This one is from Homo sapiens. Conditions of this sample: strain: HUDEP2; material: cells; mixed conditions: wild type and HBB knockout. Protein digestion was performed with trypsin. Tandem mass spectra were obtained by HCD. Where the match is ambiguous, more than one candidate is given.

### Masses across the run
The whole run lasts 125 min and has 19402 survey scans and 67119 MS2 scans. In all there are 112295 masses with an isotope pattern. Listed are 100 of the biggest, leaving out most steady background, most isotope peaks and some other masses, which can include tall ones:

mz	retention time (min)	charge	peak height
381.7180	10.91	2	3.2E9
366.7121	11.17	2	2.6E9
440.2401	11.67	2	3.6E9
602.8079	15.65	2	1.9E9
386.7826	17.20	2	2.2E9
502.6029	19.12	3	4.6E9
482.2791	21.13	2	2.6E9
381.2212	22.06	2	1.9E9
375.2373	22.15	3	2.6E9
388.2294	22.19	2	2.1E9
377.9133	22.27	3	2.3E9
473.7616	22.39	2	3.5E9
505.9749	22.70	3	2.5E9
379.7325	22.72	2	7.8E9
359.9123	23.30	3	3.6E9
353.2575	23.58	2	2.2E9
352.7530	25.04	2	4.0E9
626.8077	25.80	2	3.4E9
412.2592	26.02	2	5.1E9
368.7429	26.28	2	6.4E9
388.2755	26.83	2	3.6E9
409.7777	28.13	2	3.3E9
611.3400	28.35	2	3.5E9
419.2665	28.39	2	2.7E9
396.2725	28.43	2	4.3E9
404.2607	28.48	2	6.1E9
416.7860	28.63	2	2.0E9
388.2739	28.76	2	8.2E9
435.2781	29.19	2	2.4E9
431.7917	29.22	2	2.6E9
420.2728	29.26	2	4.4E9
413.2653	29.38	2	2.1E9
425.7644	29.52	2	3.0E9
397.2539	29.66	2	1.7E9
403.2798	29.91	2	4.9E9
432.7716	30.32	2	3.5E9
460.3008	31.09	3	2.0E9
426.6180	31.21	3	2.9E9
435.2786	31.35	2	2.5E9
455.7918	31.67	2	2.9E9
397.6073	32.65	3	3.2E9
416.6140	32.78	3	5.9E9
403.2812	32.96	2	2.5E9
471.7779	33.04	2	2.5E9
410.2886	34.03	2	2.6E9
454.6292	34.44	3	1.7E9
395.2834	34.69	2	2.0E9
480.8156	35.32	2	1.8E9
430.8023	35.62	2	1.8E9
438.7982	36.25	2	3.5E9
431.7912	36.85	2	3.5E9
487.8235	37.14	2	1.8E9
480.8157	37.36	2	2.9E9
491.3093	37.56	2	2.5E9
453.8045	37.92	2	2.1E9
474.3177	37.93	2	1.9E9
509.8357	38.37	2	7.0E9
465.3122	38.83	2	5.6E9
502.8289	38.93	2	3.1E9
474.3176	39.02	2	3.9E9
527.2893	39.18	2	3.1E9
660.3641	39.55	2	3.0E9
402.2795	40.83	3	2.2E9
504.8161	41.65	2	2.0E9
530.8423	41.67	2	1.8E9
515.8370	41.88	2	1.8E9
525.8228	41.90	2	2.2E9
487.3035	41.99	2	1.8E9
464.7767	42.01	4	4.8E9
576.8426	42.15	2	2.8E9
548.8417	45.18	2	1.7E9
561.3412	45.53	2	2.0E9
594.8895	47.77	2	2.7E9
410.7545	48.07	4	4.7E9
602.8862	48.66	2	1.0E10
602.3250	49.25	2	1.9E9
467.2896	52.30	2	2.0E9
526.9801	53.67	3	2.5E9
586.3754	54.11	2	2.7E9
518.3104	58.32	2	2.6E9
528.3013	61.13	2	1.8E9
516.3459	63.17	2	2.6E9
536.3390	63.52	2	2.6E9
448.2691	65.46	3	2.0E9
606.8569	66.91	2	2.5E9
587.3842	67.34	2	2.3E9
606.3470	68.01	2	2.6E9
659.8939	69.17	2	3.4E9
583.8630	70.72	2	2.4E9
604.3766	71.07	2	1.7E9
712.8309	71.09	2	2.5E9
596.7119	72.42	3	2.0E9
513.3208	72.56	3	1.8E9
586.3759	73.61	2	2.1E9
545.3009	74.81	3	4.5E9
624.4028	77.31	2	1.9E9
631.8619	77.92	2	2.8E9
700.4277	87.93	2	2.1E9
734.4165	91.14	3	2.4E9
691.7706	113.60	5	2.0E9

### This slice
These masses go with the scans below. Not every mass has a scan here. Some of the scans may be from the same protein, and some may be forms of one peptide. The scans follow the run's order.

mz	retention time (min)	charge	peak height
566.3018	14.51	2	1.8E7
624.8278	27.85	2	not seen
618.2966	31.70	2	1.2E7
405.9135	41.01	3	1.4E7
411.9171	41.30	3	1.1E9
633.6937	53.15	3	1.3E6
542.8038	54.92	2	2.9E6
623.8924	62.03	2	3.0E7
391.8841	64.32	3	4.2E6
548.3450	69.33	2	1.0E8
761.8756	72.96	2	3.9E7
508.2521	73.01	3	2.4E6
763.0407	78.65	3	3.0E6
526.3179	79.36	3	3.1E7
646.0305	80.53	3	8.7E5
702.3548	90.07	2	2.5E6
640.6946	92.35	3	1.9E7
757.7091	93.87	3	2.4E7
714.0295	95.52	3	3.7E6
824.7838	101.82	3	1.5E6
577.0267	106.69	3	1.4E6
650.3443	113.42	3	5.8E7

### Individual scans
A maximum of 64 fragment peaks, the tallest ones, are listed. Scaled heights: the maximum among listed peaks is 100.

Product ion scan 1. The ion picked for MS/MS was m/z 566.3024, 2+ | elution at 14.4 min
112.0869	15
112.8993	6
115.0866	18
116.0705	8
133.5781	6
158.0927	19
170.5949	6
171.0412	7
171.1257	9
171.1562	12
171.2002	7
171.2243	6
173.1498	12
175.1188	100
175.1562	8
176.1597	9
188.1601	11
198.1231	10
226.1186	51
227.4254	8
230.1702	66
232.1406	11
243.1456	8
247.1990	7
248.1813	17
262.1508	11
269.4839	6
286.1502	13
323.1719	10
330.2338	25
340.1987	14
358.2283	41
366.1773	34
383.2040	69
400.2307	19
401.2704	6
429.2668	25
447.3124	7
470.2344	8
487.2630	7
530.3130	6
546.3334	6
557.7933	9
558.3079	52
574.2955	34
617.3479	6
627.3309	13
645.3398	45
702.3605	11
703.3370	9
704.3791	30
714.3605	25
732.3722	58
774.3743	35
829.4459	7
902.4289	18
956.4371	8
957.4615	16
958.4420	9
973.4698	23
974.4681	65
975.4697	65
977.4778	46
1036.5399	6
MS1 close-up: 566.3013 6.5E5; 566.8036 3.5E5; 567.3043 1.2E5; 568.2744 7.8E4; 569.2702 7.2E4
Putative peptide: [TMT6plex]-QAESSPQR
Probability: 0.99
Marked peaks:
175.1188,y1
400.2307,y3
487.2630,y4
574.2955,y5
703.3370,y6
774.3743,y7
358.2283,b1
429.2668,b2
558.3079,b3
645.3398,b4
732.3722,b5
158.0927,y1-17
286.1502,y2-17
383.2040,y3-17
470.2344,y4-17
627.3309,b4-18
714.3605,b5-18
330.2338,a1
401.2704,a2
530.3130,a3
617.3479,a4
704.3791,a5
557.7933,precursor-17^2+
198.1231,int. PQ-28
226.1186,int. PQ
112.0869,Imm-R-17
230.1702,tag ion

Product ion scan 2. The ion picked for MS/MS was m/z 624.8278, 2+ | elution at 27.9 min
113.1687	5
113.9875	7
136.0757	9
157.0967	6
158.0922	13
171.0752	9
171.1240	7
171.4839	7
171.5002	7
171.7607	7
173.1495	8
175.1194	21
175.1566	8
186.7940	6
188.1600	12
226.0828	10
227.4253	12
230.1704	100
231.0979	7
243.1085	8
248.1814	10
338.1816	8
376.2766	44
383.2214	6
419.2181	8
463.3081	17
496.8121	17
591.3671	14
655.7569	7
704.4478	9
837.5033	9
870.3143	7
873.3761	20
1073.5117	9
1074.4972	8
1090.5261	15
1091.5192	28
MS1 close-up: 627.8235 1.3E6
Putative peptide: no confident match

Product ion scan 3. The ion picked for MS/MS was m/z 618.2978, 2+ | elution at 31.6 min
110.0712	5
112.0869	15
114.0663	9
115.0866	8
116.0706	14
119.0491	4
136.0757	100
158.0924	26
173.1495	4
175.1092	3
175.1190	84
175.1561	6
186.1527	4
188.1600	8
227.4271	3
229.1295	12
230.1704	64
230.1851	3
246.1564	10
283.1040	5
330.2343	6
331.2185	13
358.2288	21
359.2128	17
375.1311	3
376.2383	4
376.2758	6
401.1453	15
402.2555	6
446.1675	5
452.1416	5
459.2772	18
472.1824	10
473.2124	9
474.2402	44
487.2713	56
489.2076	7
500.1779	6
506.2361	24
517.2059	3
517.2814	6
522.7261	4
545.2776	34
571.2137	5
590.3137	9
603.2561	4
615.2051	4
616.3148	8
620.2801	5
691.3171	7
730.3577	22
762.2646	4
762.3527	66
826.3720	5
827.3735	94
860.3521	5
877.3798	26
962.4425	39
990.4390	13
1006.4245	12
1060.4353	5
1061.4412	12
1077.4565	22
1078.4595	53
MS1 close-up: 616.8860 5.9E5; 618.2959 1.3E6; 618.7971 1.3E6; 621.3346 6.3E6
Putative peptide: [TMT6plex]-EDAANN[Ammonia-loss]YAR
Probability: 0.75
Marked peaks:
175.1190,y1
246.1564,y2
506.2361,y4
620.2801,y5
691.3171,y6
762.3527,y7
877.3798,y8
359.2128,b1
474.2402,b2
545.2776,b3
616.3148,b4
730.3577,b5
827.3735,b6
990.4390,b7
158.0924,y1-17
229.1295,y2-17
489.2076,y4-17
603.2561,y5-17
860.3521,y8-17
331.2185,a1
517.2814,a3
962.4425,a7
283.1040,int. ANN[Ammonia-loss]
375.1311,int. NN[Ammonia-loss]Y
446.1675,int. ANN[Ammonia-loss]Y
112.0869,Imm-R-17
136.0757,Imm-Y
230.1704,tag ion

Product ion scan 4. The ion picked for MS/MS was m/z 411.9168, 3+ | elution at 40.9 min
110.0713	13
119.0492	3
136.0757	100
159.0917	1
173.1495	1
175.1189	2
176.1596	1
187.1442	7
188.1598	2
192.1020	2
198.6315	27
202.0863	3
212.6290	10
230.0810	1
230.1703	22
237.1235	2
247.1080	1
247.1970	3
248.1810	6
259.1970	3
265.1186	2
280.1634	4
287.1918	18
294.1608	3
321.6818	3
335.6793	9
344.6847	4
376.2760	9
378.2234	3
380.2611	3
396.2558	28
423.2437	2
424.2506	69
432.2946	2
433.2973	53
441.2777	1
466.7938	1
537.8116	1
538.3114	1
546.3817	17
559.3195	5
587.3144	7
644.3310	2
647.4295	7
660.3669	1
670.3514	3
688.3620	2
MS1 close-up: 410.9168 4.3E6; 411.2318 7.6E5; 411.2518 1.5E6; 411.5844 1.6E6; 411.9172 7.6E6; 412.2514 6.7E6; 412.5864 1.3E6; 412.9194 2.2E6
Putative peptide: [TMT6plex]-GHYTIGK[TMT6plex]
Probability: 0.99
Marked peaks:
376.2760,y1
433.2973,y2
546.3817,y3
647.4295,y4
287.1918,b1
424.2506,b2
212.6290,b2^2+
587.3144,b3
294.1608,b3^2+
688.3620,b4
344.6847,b4^2+
670.3514,b4-18
335.6793,b4-18^2+
259.1970,a1
396.2558,a2
559.3195,a3
660.3669,a4
237.1235,int. YT-28
247.1080,int. YT-18
265.1186,int. YT
110.0713,Imm-H
136.0757,Imm-Y
230.1703,tag ion

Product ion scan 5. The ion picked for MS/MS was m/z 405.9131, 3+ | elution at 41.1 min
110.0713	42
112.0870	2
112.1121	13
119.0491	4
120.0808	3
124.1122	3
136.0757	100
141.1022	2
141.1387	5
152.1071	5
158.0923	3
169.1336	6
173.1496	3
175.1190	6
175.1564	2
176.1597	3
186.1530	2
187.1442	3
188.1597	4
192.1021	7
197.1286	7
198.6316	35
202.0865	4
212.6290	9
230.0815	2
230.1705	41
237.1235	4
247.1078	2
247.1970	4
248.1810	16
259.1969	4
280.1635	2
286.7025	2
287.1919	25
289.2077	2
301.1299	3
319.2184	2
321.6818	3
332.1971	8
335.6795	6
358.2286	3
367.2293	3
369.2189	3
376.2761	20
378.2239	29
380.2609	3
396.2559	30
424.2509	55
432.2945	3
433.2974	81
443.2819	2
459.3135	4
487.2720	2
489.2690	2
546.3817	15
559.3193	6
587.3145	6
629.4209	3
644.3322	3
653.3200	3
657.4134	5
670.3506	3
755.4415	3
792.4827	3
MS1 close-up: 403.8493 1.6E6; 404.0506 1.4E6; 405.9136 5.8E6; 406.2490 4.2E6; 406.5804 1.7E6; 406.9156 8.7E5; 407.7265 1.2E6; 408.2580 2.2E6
Relative to scan 4, the neutral mass is about 18.01 Da lighter. The peaks in common include that scan's b1, b2, b2^2+, b3, y1, y2 and y3. Moved by the same mass, divided by the ion's charge: that scan's b4 to 670.3506, b4^2+ to 335.6795, y4 to 629.4209.
Putative peptide: [TMT6plex]-GHYT[Dehydrated]IGK[TMT6plex]
Probability: 0.90
Marked peaks:
376.2761,y1
433.2974,y2
546.3817,y3
629.4209,y4
792.4827,y5
287.1919,b1
424.2509,b2
212.6290,b2^2+
587.3145,b3
670.3506,b4
335.6795,b4^2+
259.1969,a1
396.2559,a2
559.3193,a3
169.1336,int. T[Dehydrated]I-28
197.1286,int. T[Dehydrated]I
247.1078,int. YT[Dehydrated]
301.1299,int. HY
110.0713,Imm-H
136.0757,Imm-Y
230.1705,tag ion

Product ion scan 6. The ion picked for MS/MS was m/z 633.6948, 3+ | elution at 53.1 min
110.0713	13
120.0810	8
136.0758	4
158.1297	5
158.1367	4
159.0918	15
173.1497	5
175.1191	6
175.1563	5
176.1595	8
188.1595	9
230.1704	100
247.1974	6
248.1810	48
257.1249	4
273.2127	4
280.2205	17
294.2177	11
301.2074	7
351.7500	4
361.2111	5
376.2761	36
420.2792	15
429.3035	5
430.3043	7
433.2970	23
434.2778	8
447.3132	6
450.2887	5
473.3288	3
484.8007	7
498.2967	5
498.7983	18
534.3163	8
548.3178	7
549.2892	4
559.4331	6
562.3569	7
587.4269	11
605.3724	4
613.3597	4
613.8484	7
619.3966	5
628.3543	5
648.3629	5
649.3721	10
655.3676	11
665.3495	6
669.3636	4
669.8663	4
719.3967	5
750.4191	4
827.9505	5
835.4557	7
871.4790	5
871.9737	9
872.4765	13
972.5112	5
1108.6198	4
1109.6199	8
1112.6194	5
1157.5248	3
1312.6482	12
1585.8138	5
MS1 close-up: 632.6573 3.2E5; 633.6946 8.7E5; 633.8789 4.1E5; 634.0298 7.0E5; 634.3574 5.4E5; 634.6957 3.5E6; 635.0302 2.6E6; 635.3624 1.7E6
Putative peptide: no confident match

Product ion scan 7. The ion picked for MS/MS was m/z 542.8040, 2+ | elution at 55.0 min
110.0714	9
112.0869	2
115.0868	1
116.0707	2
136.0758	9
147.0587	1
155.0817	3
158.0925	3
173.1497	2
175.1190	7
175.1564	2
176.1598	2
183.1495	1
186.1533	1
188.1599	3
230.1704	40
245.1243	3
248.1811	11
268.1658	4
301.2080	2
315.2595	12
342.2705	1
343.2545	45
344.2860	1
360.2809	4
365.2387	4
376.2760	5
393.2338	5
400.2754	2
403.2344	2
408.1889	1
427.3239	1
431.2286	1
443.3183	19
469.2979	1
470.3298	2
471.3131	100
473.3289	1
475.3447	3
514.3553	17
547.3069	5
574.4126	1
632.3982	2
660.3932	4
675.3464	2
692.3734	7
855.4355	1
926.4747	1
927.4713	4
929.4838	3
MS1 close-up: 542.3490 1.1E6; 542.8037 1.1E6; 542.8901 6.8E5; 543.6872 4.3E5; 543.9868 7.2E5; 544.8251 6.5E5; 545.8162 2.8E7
Putative peptide: [TMT6plex]-YPGLYSR
Probability: 0.90
Marked peaks:
175.1190,y1
692.3734,y6
393.2338,b1
547.3069,b3
660.3932,b4
158.0925,y1-17
245.1243,y2-17
408.1889,y3-17
675.3464,y6-17
365.2387,a1
632.3982,a4
112.0869,Imm-R-17
136.0758,Imm-Y
230.1704,tag ion

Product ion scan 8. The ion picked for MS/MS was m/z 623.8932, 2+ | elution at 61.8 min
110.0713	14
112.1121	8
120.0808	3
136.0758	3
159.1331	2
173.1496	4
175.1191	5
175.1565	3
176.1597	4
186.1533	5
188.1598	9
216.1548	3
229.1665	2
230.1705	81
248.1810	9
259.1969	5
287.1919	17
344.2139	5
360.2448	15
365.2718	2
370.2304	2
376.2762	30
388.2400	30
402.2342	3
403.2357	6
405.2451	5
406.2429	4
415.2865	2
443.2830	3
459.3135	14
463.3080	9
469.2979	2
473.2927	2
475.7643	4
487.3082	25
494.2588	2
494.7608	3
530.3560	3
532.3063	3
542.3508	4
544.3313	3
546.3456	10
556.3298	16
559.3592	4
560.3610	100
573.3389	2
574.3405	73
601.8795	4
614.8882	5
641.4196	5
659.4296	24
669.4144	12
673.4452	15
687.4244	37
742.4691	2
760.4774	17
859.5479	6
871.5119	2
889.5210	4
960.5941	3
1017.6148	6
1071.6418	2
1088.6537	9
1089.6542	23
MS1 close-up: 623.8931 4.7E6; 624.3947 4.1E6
Putative peptide: [TMT6plex]-GTVSLPSK[TMT6plex]
Probability: 0.99
Marked peaks:
376.2762,y1
463.3080,y2
560.3610,y3
673.4452,y4
760.4774,y5
859.5479,y6
960.5941,y7
287.1919,b1
388.2400,b2
487.3082,b3
574.3405,b4
687.4244,b5
871.5119,b7
542.3508,y3-18
742.4691,y5-18
370.2304,b2-18
469.2979,b3-18
556.3298,b4-18
669.4144,b5-18
259.1969,a1
360.2448,a2
459.3135,a3
546.3456,a4
659.4296,a5
614.8882,precursor-18^2+
230.1705,tag ion

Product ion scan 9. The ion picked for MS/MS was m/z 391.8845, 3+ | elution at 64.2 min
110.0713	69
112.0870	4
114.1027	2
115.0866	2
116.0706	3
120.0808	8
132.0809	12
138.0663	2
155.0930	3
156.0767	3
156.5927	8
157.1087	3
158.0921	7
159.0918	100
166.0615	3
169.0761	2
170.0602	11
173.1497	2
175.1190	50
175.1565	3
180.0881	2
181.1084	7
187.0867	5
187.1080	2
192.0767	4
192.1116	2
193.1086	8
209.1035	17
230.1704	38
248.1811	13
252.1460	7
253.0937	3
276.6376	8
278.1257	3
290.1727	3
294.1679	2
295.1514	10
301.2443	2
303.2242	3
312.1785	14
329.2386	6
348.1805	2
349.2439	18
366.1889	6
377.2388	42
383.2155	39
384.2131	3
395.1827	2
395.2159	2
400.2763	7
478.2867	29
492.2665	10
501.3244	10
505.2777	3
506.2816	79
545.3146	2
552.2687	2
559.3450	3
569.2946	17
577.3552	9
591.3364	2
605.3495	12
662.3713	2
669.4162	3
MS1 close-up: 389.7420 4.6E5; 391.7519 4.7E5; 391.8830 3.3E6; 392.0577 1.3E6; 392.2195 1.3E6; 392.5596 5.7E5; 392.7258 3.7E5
Putative peptide: [TMT6plex]-FEVWAHR
Probability: 0.99
Marked peaks:
175.1190,y1
312.1785,y2
156.5927,y2^2+
383.2155,y3
192.1116,y3^2+
569.2946,y4
377.2388,b1
506.2816,b2
605.3495,b3
157.1087,y1-18
158.0921,y1-17
294.1679,y2-18
295.1514,y2-17
366.1889,y3-17
552.2687,y4-17
276.6376,y4-17^2+
349.2439,a1
478.2867,a2
577.3552,a3
181.1084,int. AH-28
209.1035,int. AH
395.1827,int. WAH
110.0713,Imm-H
112.0870,Imm-R-17
120.0808,Imm-F
159.0918,Imm-W
230.1704,tag ion

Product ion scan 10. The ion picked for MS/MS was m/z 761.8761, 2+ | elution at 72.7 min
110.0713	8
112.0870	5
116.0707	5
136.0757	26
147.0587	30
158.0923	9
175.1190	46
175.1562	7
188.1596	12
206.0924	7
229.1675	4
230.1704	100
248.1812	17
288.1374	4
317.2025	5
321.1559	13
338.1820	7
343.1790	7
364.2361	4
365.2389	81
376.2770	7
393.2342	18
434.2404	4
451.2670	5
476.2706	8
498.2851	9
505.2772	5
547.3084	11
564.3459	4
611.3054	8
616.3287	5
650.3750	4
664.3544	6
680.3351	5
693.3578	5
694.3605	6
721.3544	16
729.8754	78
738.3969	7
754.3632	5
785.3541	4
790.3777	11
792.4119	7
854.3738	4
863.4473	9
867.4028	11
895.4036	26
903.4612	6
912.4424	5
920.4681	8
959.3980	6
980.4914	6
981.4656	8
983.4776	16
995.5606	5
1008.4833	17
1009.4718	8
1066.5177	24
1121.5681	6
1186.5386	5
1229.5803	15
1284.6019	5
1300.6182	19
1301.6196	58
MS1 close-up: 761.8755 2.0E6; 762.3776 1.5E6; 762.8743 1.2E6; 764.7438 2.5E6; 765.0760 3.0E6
Putative peptide: [+229.1629]-YM[+15.9949]AC[+71.0371]C[+71.0371]LLYR
Probability: 0.90
Marked peaks:
175.1190,y1
338.1820,y2
451.2670,y3
564.3459,y4
738.3969,y5
912.4424,y6
983.4776,y7
393.2342,b1
611.3054,b3
785.3541,b4
959.3980,b5
158.0923,y1-17
321.1559,y2-17
434.2404,y3-17
1066.5177,y8-64
476.2706,b2-64
547.3084,b3-64
721.3544,b4-64
895.4036,b5-64
1008.4833,b6-64
1121.5681,b7-64
365.2389,a1
729.8754,precursor-64^2+
112.0870,Imm-R-17
136.0757,Imm-Y
230.1704,tag ion

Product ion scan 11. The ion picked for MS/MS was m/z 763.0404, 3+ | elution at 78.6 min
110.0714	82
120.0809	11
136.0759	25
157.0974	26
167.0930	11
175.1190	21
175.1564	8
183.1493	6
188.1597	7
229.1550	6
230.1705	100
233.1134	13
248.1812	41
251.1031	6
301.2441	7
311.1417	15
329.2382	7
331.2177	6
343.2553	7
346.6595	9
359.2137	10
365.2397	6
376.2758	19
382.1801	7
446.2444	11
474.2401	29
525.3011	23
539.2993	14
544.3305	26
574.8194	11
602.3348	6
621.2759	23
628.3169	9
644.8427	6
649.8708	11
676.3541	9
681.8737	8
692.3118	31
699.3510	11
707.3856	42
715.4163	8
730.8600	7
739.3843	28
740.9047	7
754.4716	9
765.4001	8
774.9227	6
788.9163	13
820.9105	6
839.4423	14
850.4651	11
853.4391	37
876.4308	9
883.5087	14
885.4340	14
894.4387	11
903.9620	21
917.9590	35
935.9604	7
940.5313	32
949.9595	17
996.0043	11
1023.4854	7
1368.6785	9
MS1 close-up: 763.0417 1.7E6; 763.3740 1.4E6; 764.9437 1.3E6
Putative peptide: [TMT6plex]-EDM[Oxidation]AALEK[TMT6plex]DYEEVGVD
Probability: 0.99
Marked peaks:
233.1134,y2
359.2137,b1
474.2401,b2
621.2759,b3
692.3118,b4
876.4308,b6
681.8737,b8^2+
739.3843,b9^2+
820.9105,b10^2+
885.4340,b11^2+
949.9595,b12^2+
628.3169,b4-64
699.3510,b5-64
331.2177,a1
446.2444,a2
602.3348,int. EK[TMT6plex]D
715.4163,int. LEK[TMT6plex]D
765.4001,int. EK[TMT6plex]DY
136.0759,Imm-Y
230.1705,tag ion

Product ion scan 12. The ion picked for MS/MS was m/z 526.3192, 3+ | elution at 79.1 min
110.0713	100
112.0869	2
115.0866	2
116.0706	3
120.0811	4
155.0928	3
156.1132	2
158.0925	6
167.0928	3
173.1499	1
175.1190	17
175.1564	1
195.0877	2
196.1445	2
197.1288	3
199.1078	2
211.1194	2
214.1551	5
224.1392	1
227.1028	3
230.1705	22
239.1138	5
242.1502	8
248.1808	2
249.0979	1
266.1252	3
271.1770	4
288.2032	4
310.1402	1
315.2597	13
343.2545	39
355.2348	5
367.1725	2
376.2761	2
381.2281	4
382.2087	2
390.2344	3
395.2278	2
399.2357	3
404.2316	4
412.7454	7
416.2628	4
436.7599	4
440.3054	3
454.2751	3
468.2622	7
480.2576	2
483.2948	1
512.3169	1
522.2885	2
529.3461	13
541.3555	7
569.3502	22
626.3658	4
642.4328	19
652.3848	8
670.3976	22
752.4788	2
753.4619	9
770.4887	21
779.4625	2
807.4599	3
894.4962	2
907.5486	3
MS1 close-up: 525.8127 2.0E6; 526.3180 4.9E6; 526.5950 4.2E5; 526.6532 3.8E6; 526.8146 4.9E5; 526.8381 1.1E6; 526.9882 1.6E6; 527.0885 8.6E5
Putative peptide: [TMT6plex]-LPETHQLLQLR
Probability: 0.99
Marked peaks:
175.1190,y1
288.2032,y2
416.2628,y3
529.3461,y4
642.4328,y5
770.4887,y6
907.5486,y7
454.2751,y7^2+
343.2545,b1
440.3054,b2
569.3502,b3
670.3976,b4
807.4599,b5
404.2316,b5^2+
468.2622,b6^2+
158.0925,y1-17
271.1770,y2-17
399.2357,y3-17
512.3169,y4-17
753.4619,y6-17
652.3848,b4-18
395.2278,b5-18^2+
315.2597,a1
541.3555,a3
779.4625,a5
199.1078,int. PE-28
211.1194,int. TH-28
214.1551,int. QL-28
227.1028,int. PE
239.1138,int. TH
242.1502,int. QL
266.1252,int. HQ
355.2348,int. QLL
367.1725,int. THQ
480.2576,int. THQL
483.2948,int. QLLQ
110.0713,Imm-H
112.0869,Imm-R-17
230.1705,tag ion

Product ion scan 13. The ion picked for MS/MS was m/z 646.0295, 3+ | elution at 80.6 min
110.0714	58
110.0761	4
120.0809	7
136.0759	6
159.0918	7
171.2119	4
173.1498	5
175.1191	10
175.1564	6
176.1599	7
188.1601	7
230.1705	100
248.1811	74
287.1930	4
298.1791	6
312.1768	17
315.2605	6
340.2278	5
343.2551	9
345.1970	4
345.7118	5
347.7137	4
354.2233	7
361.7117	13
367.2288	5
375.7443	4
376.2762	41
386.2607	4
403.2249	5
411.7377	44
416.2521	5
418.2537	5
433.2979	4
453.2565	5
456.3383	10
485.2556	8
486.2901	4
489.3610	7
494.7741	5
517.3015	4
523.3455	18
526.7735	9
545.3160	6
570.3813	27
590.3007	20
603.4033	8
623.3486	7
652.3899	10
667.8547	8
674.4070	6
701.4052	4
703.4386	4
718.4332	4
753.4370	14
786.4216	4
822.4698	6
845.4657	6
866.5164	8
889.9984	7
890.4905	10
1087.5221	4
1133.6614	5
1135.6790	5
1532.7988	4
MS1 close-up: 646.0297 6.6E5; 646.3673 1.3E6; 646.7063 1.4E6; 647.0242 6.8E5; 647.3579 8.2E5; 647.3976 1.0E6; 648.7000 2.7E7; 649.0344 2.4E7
Putative peptide: [TMT6plex]-ILNHDM[Oxidation]TLTEFK[TMT6plex]
Probability: 0.99
Marked peaks:
376.2762,y1
523.3455,y2
652.3899,y3
753.4370,y4
866.5164,y5
343.2551,b1
456.3383,b2
570.3813,b3
354.2233,b4^2+
822.4698,b5
411.7377,b5^2+
485.2556,b6^2+
345.7118,b4-17^2+
403.2249,b5-17^2+
526.7735,b7-18^2+
315.2605,a1
110.0714,Imm-H
120.0809,Imm-F
230.1705,tag ion

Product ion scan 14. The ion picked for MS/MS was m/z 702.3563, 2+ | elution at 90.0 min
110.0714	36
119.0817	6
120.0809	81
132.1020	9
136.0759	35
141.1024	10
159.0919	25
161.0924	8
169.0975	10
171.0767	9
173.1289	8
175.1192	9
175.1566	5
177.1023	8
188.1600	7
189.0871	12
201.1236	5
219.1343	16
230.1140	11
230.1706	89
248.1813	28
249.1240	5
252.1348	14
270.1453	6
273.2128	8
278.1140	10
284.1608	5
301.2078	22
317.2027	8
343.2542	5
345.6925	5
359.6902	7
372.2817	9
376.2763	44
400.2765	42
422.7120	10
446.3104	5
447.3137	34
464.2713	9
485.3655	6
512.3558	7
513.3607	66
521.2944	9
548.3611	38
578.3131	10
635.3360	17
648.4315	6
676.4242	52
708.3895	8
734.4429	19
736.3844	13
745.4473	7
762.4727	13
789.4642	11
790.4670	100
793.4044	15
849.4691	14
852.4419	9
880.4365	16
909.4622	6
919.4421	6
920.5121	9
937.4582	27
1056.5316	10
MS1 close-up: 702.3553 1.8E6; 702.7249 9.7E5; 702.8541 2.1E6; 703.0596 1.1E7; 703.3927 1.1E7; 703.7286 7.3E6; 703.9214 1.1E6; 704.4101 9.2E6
Putative peptide: [TMT6plex]-SFGGGTGSGFTSL
Probability: 0.99
Marked peaks:
132.1020,y1
219.1343,y2
317.2027,b1
464.2713,b2
521.2944,b3
578.3131,b4
635.3360,b5
736.3844,b6
793.4044,b7
880.4365,b8
937.4582,b9
201.1236,y2-18
919.4421,b9-18
708.3895,a6
852.4419,a8
909.4622,a9
120.0809,Imm-F
230.1706,tag ion

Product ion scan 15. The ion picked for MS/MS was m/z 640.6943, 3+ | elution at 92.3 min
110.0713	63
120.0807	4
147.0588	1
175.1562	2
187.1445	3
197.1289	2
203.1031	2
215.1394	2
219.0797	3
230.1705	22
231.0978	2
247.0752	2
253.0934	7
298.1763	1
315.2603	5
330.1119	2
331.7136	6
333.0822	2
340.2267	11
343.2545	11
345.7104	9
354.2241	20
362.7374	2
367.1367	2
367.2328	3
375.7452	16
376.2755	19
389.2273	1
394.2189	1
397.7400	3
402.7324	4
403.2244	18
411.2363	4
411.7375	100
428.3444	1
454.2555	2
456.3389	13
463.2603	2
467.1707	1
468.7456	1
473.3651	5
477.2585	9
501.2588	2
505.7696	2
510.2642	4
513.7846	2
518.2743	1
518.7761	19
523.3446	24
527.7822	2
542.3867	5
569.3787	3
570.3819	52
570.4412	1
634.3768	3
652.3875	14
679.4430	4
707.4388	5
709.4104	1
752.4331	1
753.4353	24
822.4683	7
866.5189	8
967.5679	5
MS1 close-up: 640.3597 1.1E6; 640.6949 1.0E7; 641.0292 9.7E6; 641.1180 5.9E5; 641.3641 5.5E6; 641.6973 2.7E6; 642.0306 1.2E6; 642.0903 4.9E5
Against scan 13, the neutral mass is about 16.01 Da lighter. Recurring here: scan 13's b4^2+, b5, b5^2+, y1, y2, y3, y4 and y5. Shifted by that mass, divided by the ion's charge: scan 13's b6^2+ to 477.2585.
Putative peptide: [TMT6plex]-ILNHDMTLTEFK[TMT6plex]
Probability: 0.99
Marked peaks:
376.2755,y1
523.3446,y2
652.3875,y3
753.4353,y4
866.5189,y5
967.5679,y6
343.2545,b1
456.3389,b2
570.3819,b3
707.4388,b4
354.2241,b4^2+
822.4683,b5
411.7375,b5^2+
477.2585,b6^2+
527.7822,b7^2+
634.3768,y3-18
345.7104,b4-17^2+
402.7324,b5-18^2+
403.2244,b5-17^2+
468.7456,b6-17^2+
518.7761,b7-18^2+
315.2603,a1
428.3444,a2
542.3867,a3
679.4430,a4
187.1445,int. TL-28
197.1289,int. TL-18
203.1031,int. TE-28
215.1394,int. TL
219.0797,int. DM-28
231.0978,int. TE
247.0752,int. DM
253.0934,int. HD
367.1367,int. NHD
110.0713,Imm-H
120.0807,Imm-F
230.1705,tag ion

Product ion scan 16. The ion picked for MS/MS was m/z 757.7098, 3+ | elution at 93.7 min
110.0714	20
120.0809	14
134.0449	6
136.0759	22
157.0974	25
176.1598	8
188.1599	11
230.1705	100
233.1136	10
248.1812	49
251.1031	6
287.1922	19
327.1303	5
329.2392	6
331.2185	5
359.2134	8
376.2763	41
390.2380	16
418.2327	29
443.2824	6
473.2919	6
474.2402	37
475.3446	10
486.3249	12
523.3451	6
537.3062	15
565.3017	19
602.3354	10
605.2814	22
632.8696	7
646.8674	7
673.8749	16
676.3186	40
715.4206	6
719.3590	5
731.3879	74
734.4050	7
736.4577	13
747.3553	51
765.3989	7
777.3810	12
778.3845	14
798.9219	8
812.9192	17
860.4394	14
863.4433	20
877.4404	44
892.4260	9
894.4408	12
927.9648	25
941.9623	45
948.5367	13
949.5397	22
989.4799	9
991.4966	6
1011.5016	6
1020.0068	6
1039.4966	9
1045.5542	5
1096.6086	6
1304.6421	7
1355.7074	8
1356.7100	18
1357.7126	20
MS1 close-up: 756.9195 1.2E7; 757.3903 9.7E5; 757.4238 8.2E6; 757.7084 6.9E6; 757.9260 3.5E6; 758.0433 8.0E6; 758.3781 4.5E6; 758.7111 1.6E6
Relative to scan 11, this peptide measures about 15.99 Da lighter. Recurring here: scan 11's b1, b2 and y2. Shifted by that mass, divided by the ion's charge: scan 11's b3 to 605.2814, b4 to 676.3186, b6 to 860.4394, b8^2+ to 673.8749, b9^2+ to 731.3879.
Putative peptide: [TMT6plex]-EDMAALEK[TMT6plex]DYEEVGVD
Probability: 0.99
Marked peaks:
134.0449,y1
233.1136,y2
359.2134,b1
474.2402,b2
605.2814,b3
676.3186,b4
747.3553,b5
860.4394,b6
989.4799,b7
673.8749,b8^2+
731.3879,b9^2+
812.9192,b10^2+
877.4404,b11^2+
941.9623,b12^2+
991.4966,b13^2+
1020.0068,b14^2+
1011.5016,b14-17^2+
331.2185,a1
719.3590,a5
602.3354,int. EK[TMT6plex]D
715.4206,int. LEK[TMT6plex]D
765.3989,int. EK[TMT6plex]DY
136.0759,Imm-Y
230.1705,tag ion

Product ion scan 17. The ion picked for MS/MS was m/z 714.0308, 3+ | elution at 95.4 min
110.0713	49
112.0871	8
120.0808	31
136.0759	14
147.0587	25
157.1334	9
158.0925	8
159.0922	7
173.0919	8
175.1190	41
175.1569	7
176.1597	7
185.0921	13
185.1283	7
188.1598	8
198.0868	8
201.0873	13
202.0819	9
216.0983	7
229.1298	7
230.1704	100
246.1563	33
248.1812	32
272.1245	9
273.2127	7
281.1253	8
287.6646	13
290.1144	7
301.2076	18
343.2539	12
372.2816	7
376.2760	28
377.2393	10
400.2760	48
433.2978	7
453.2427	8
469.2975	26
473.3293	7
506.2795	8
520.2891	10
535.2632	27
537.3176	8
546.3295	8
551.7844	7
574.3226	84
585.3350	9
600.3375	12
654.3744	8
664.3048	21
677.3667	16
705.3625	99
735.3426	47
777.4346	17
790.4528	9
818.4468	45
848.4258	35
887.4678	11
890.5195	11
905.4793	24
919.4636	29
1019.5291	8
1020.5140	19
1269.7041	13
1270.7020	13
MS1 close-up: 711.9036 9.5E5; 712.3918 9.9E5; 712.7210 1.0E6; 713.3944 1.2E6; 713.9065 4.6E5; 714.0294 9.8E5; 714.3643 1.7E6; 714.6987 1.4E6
Putative peptide: [+229.1629]-AVC[+71.0371]MLSNTTAIAEAW[+31.9898]AR
Probability: 0.40
Marked peaks:
175.1190,y1
246.1563,y2
535.2632,y4
664.3048,y5
735.3426,y6
848.4258,y7
919.4636,y8
1020.5140,y9
301.2076,b1
400.2760,b2
574.3226,b3
705.3625,b4
818.4468,b5
905.4793,b6
1019.5291,b7
158.0925,y1-17
229.1298,y2-17
887.4678,b6-18
273.2127,a1
372.2816,a2
546.3295,a3
677.3667,a4
790.4528,a5
157.1334,int. AI-28
173.0919,int. TA
185.1283,int. AI
198.0868,int. NT-18
201.0873,int. AE
202.0819,int. SN
216.0983,int. NT
272.1245,int. AEA
290.1144,int. AW[+31.9898]
112.0871,Imm-R-17
159.0922,Imm-W
230.1704,tag ion

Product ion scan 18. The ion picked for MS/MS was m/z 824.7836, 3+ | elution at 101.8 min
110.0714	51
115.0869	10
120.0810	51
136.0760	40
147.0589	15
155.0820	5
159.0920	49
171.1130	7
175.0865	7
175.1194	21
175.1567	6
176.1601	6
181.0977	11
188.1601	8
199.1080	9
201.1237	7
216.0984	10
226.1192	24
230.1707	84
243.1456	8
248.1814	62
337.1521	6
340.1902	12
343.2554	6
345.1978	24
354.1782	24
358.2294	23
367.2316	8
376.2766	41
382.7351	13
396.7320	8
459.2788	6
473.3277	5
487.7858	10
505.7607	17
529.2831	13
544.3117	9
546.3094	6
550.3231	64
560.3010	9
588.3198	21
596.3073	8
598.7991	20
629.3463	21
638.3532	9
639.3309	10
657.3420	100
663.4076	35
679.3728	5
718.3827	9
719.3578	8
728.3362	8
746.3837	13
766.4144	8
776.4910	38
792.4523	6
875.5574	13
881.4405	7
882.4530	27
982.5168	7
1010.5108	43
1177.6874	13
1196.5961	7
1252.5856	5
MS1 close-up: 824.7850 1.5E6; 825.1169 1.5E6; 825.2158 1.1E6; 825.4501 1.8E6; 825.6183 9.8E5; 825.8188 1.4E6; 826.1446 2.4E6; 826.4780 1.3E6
Putative peptide: [+229.1629]-DPSQPQQWVSSQVLLC[+71.0371]K[+229.1629]
Probability: 0.90
Marked peaks:
376.2766,y1
550.3231,y2
663.4076,y3
776.4910,y4
875.5574,y5
1177.6874,y8
345.1978,b1
529.2831,b3
657.3420,b4
882.4530,b6
1010.5108,b7
1196.5961,b8
639.3309,b4-18
629.3463,a4
982.5168,a7
354.1782,int. QPQ
159.0920,Imm-W
230.1707,tag ion

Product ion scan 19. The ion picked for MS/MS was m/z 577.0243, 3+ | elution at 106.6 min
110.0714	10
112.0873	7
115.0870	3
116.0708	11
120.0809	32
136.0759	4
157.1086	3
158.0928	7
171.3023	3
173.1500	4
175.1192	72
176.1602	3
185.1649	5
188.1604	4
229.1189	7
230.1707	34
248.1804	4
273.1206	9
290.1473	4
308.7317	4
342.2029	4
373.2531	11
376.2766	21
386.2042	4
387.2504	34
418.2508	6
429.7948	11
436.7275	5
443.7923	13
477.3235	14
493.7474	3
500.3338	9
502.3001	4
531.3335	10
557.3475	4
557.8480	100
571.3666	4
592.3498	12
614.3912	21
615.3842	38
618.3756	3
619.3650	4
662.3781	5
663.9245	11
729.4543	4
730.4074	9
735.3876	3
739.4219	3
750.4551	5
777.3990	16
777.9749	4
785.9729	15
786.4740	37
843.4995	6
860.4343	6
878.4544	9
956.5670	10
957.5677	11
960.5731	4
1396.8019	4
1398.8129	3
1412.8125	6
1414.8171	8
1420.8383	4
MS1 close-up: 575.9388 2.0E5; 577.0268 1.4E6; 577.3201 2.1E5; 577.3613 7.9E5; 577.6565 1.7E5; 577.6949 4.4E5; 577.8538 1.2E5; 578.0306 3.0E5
Putative peptide: [TMT6plex]-GK[TMT6plex]EIIDLVLDR
Probability: 0.99
Marked peaks:
175.1192,y1
290.1473,y2
502.3001,y4
615.3842,y5
730.4074,y6
843.4995,y7
387.2504,b3^2+
443.7923,b4^2+
500.3338,b5^2+
557.8480,b6^2+
614.3912,b7^2+
663.9245,b8^2+
777.9749,b10^2+
157.1086,y1-18
158.0928,y1-17
273.1206,y2-17
386.2042,y3-17
229.1189,int. ID
342.2029,int. IID
112.0873,Imm-R-17
230.1707,tag ion

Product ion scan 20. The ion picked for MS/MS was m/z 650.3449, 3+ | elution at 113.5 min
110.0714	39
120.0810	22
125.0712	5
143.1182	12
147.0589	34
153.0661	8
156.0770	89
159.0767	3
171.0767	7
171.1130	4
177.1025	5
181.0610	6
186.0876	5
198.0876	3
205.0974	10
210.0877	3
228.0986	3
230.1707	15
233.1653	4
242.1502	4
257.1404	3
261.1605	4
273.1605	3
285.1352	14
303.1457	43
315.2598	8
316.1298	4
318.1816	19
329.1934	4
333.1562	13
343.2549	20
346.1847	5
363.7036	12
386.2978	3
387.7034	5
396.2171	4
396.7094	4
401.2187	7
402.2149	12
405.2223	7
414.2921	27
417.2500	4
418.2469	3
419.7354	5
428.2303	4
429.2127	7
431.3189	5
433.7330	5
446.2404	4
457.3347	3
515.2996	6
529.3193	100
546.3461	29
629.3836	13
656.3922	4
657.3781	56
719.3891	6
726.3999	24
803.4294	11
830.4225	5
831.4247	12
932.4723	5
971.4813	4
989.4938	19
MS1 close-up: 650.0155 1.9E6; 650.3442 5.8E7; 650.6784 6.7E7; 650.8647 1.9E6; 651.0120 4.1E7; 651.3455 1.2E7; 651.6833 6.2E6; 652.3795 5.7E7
Putative peptide: [+229.1629]-LADQC[+71.0371]TGLQGFLVFH
Probability: 0.90
Marked peaks:
156.0770,y1
303.1457,y2
402.2149,y3
515.2996,y4
719.3891,y6
343.2549,b1
414.2921,b2
529.3193,b3
657.3781,b4
831.4247,b5
932.4723,b6
989.4938,b7
285.1352,y2-18
830.4225,y7-17
971.4813,b7-18
315.2598,a1
386.2978,a2
629.3836,a4
803.4294,a5
143.1182,int. GL-28
159.0767,int. TG
171.1130,int. GL
177.1025,int. GF-28
186.0876,int. QG
205.0974,int. GF
233.1653,int. FL-28
242.1502,int. LQ
261.1605,int. FL
318.1816,int. GFL
333.1562,int. QGF
417.2500,int. GFLV
446.2404,int. LQGF
110.0714,Imm-H
120.0810,Imm-F
230.1707,tag ion

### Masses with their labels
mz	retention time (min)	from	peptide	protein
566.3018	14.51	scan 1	[TMT6plex]-QAESSPQR	MAN2C1
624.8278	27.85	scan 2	unlabelled	-
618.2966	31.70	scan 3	[TMT6plex]-EDAANN[Ammonia-loss]YAR (uncertain)	TUBA1A (or a close relative), if the peptide is right
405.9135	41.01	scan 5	[TMT6plex]-GHYT[Dehydrated]IGK[TMT6plex]	TUBA1A (or a close relative)
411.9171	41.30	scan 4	[TMT6plex]-GHYTIGK[TMT6plex]	TUBA1A (or a close relative)
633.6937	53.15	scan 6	unlabelled	-
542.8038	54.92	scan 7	[TMT6plex]-YPGLYSR	MAN2C1
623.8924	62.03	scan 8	[TMT6plex]-GTVSLPSK[TMT6plex]	COX15
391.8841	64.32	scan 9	[TMT6plex]-FEVWAHR	MAN2C1
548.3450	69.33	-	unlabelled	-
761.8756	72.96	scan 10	[+229.1629]-YM[+15.9949]AC[+71.0371]C[+71.0371]LLYR	TUBA1A (or a close relative)
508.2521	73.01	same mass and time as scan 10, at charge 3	[+229.1629]-YM[+15.9949]AC[+71.0371]C[+71.0371]LLYR	TUBA1A (or a close relative)
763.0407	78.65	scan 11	[TMT6plex]-EDM[Oxidation]AALEK[TMT6plex]DYEEVGVD	TUBA1A (or a close relative)
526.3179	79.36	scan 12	[TMT6plex]-LPETHQLLQLR	COX15
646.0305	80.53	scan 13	[TMT6plex]-ILNHDM[Oxidation]TLTEFK[TMT6plex]	COX15
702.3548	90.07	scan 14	[TMT6plex]-SFGGGTGSGFTSL	TUBA1A (or a close relative)
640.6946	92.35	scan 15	[TMT6plex]-ILNHDMTLTEFK[TMT6plex]	COX15
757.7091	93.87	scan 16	[TMT6plex]-EDMAALEK[TMT6plex]DYEEVGVD	TUBA1A (or a close relative)
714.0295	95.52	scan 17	[+229.1629]-AVC[+71.0371]MLSNTTAIAEAW[+31.9898]AR (only a guess)	TUBA1A (or a close relative), if the peptide is right
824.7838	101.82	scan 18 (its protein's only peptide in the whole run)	[+229.1629]-DPSQPQQWVSSQVLLC[+71.0371]K[+229.1629]	TMEM201 (rests on one peptide)
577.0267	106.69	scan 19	[TMT6plex]-GK[TMT6plex]EIIDLVLDR	TUBA1A (or a close relative)
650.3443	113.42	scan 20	[+229.1629]-LADQC[+71.0371]TGLQGFLVFH	TUBA1A (or a close relative)

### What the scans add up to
- Scans 1, 7 and 9: 3 peptides of Alpha-mannosidase 2C1 (MAN2C1, Q9NTJ4). These scans cover residues 310-316, 848-854 and 962-969 of its 1040 residues.
- Scans 4, 5, 10, 11, 14, 16, 19 and 20: 6 peptides of Tubulin alpha-1A chain (TUBA1A, Q71U36). These scans cover residues 106-121, 125-152, 312-320 and 423-438 of its 451 residues. Each could also come from a close relative. Scans 3 and 17 may belong here too.
- Scans 8, 12, 13 and 15: 3 peptides of Heme A synthase COX15 (COX15, Q7KZN9). These scans cover residues 56-63, 132-143 and 251-261 of its 410 residues.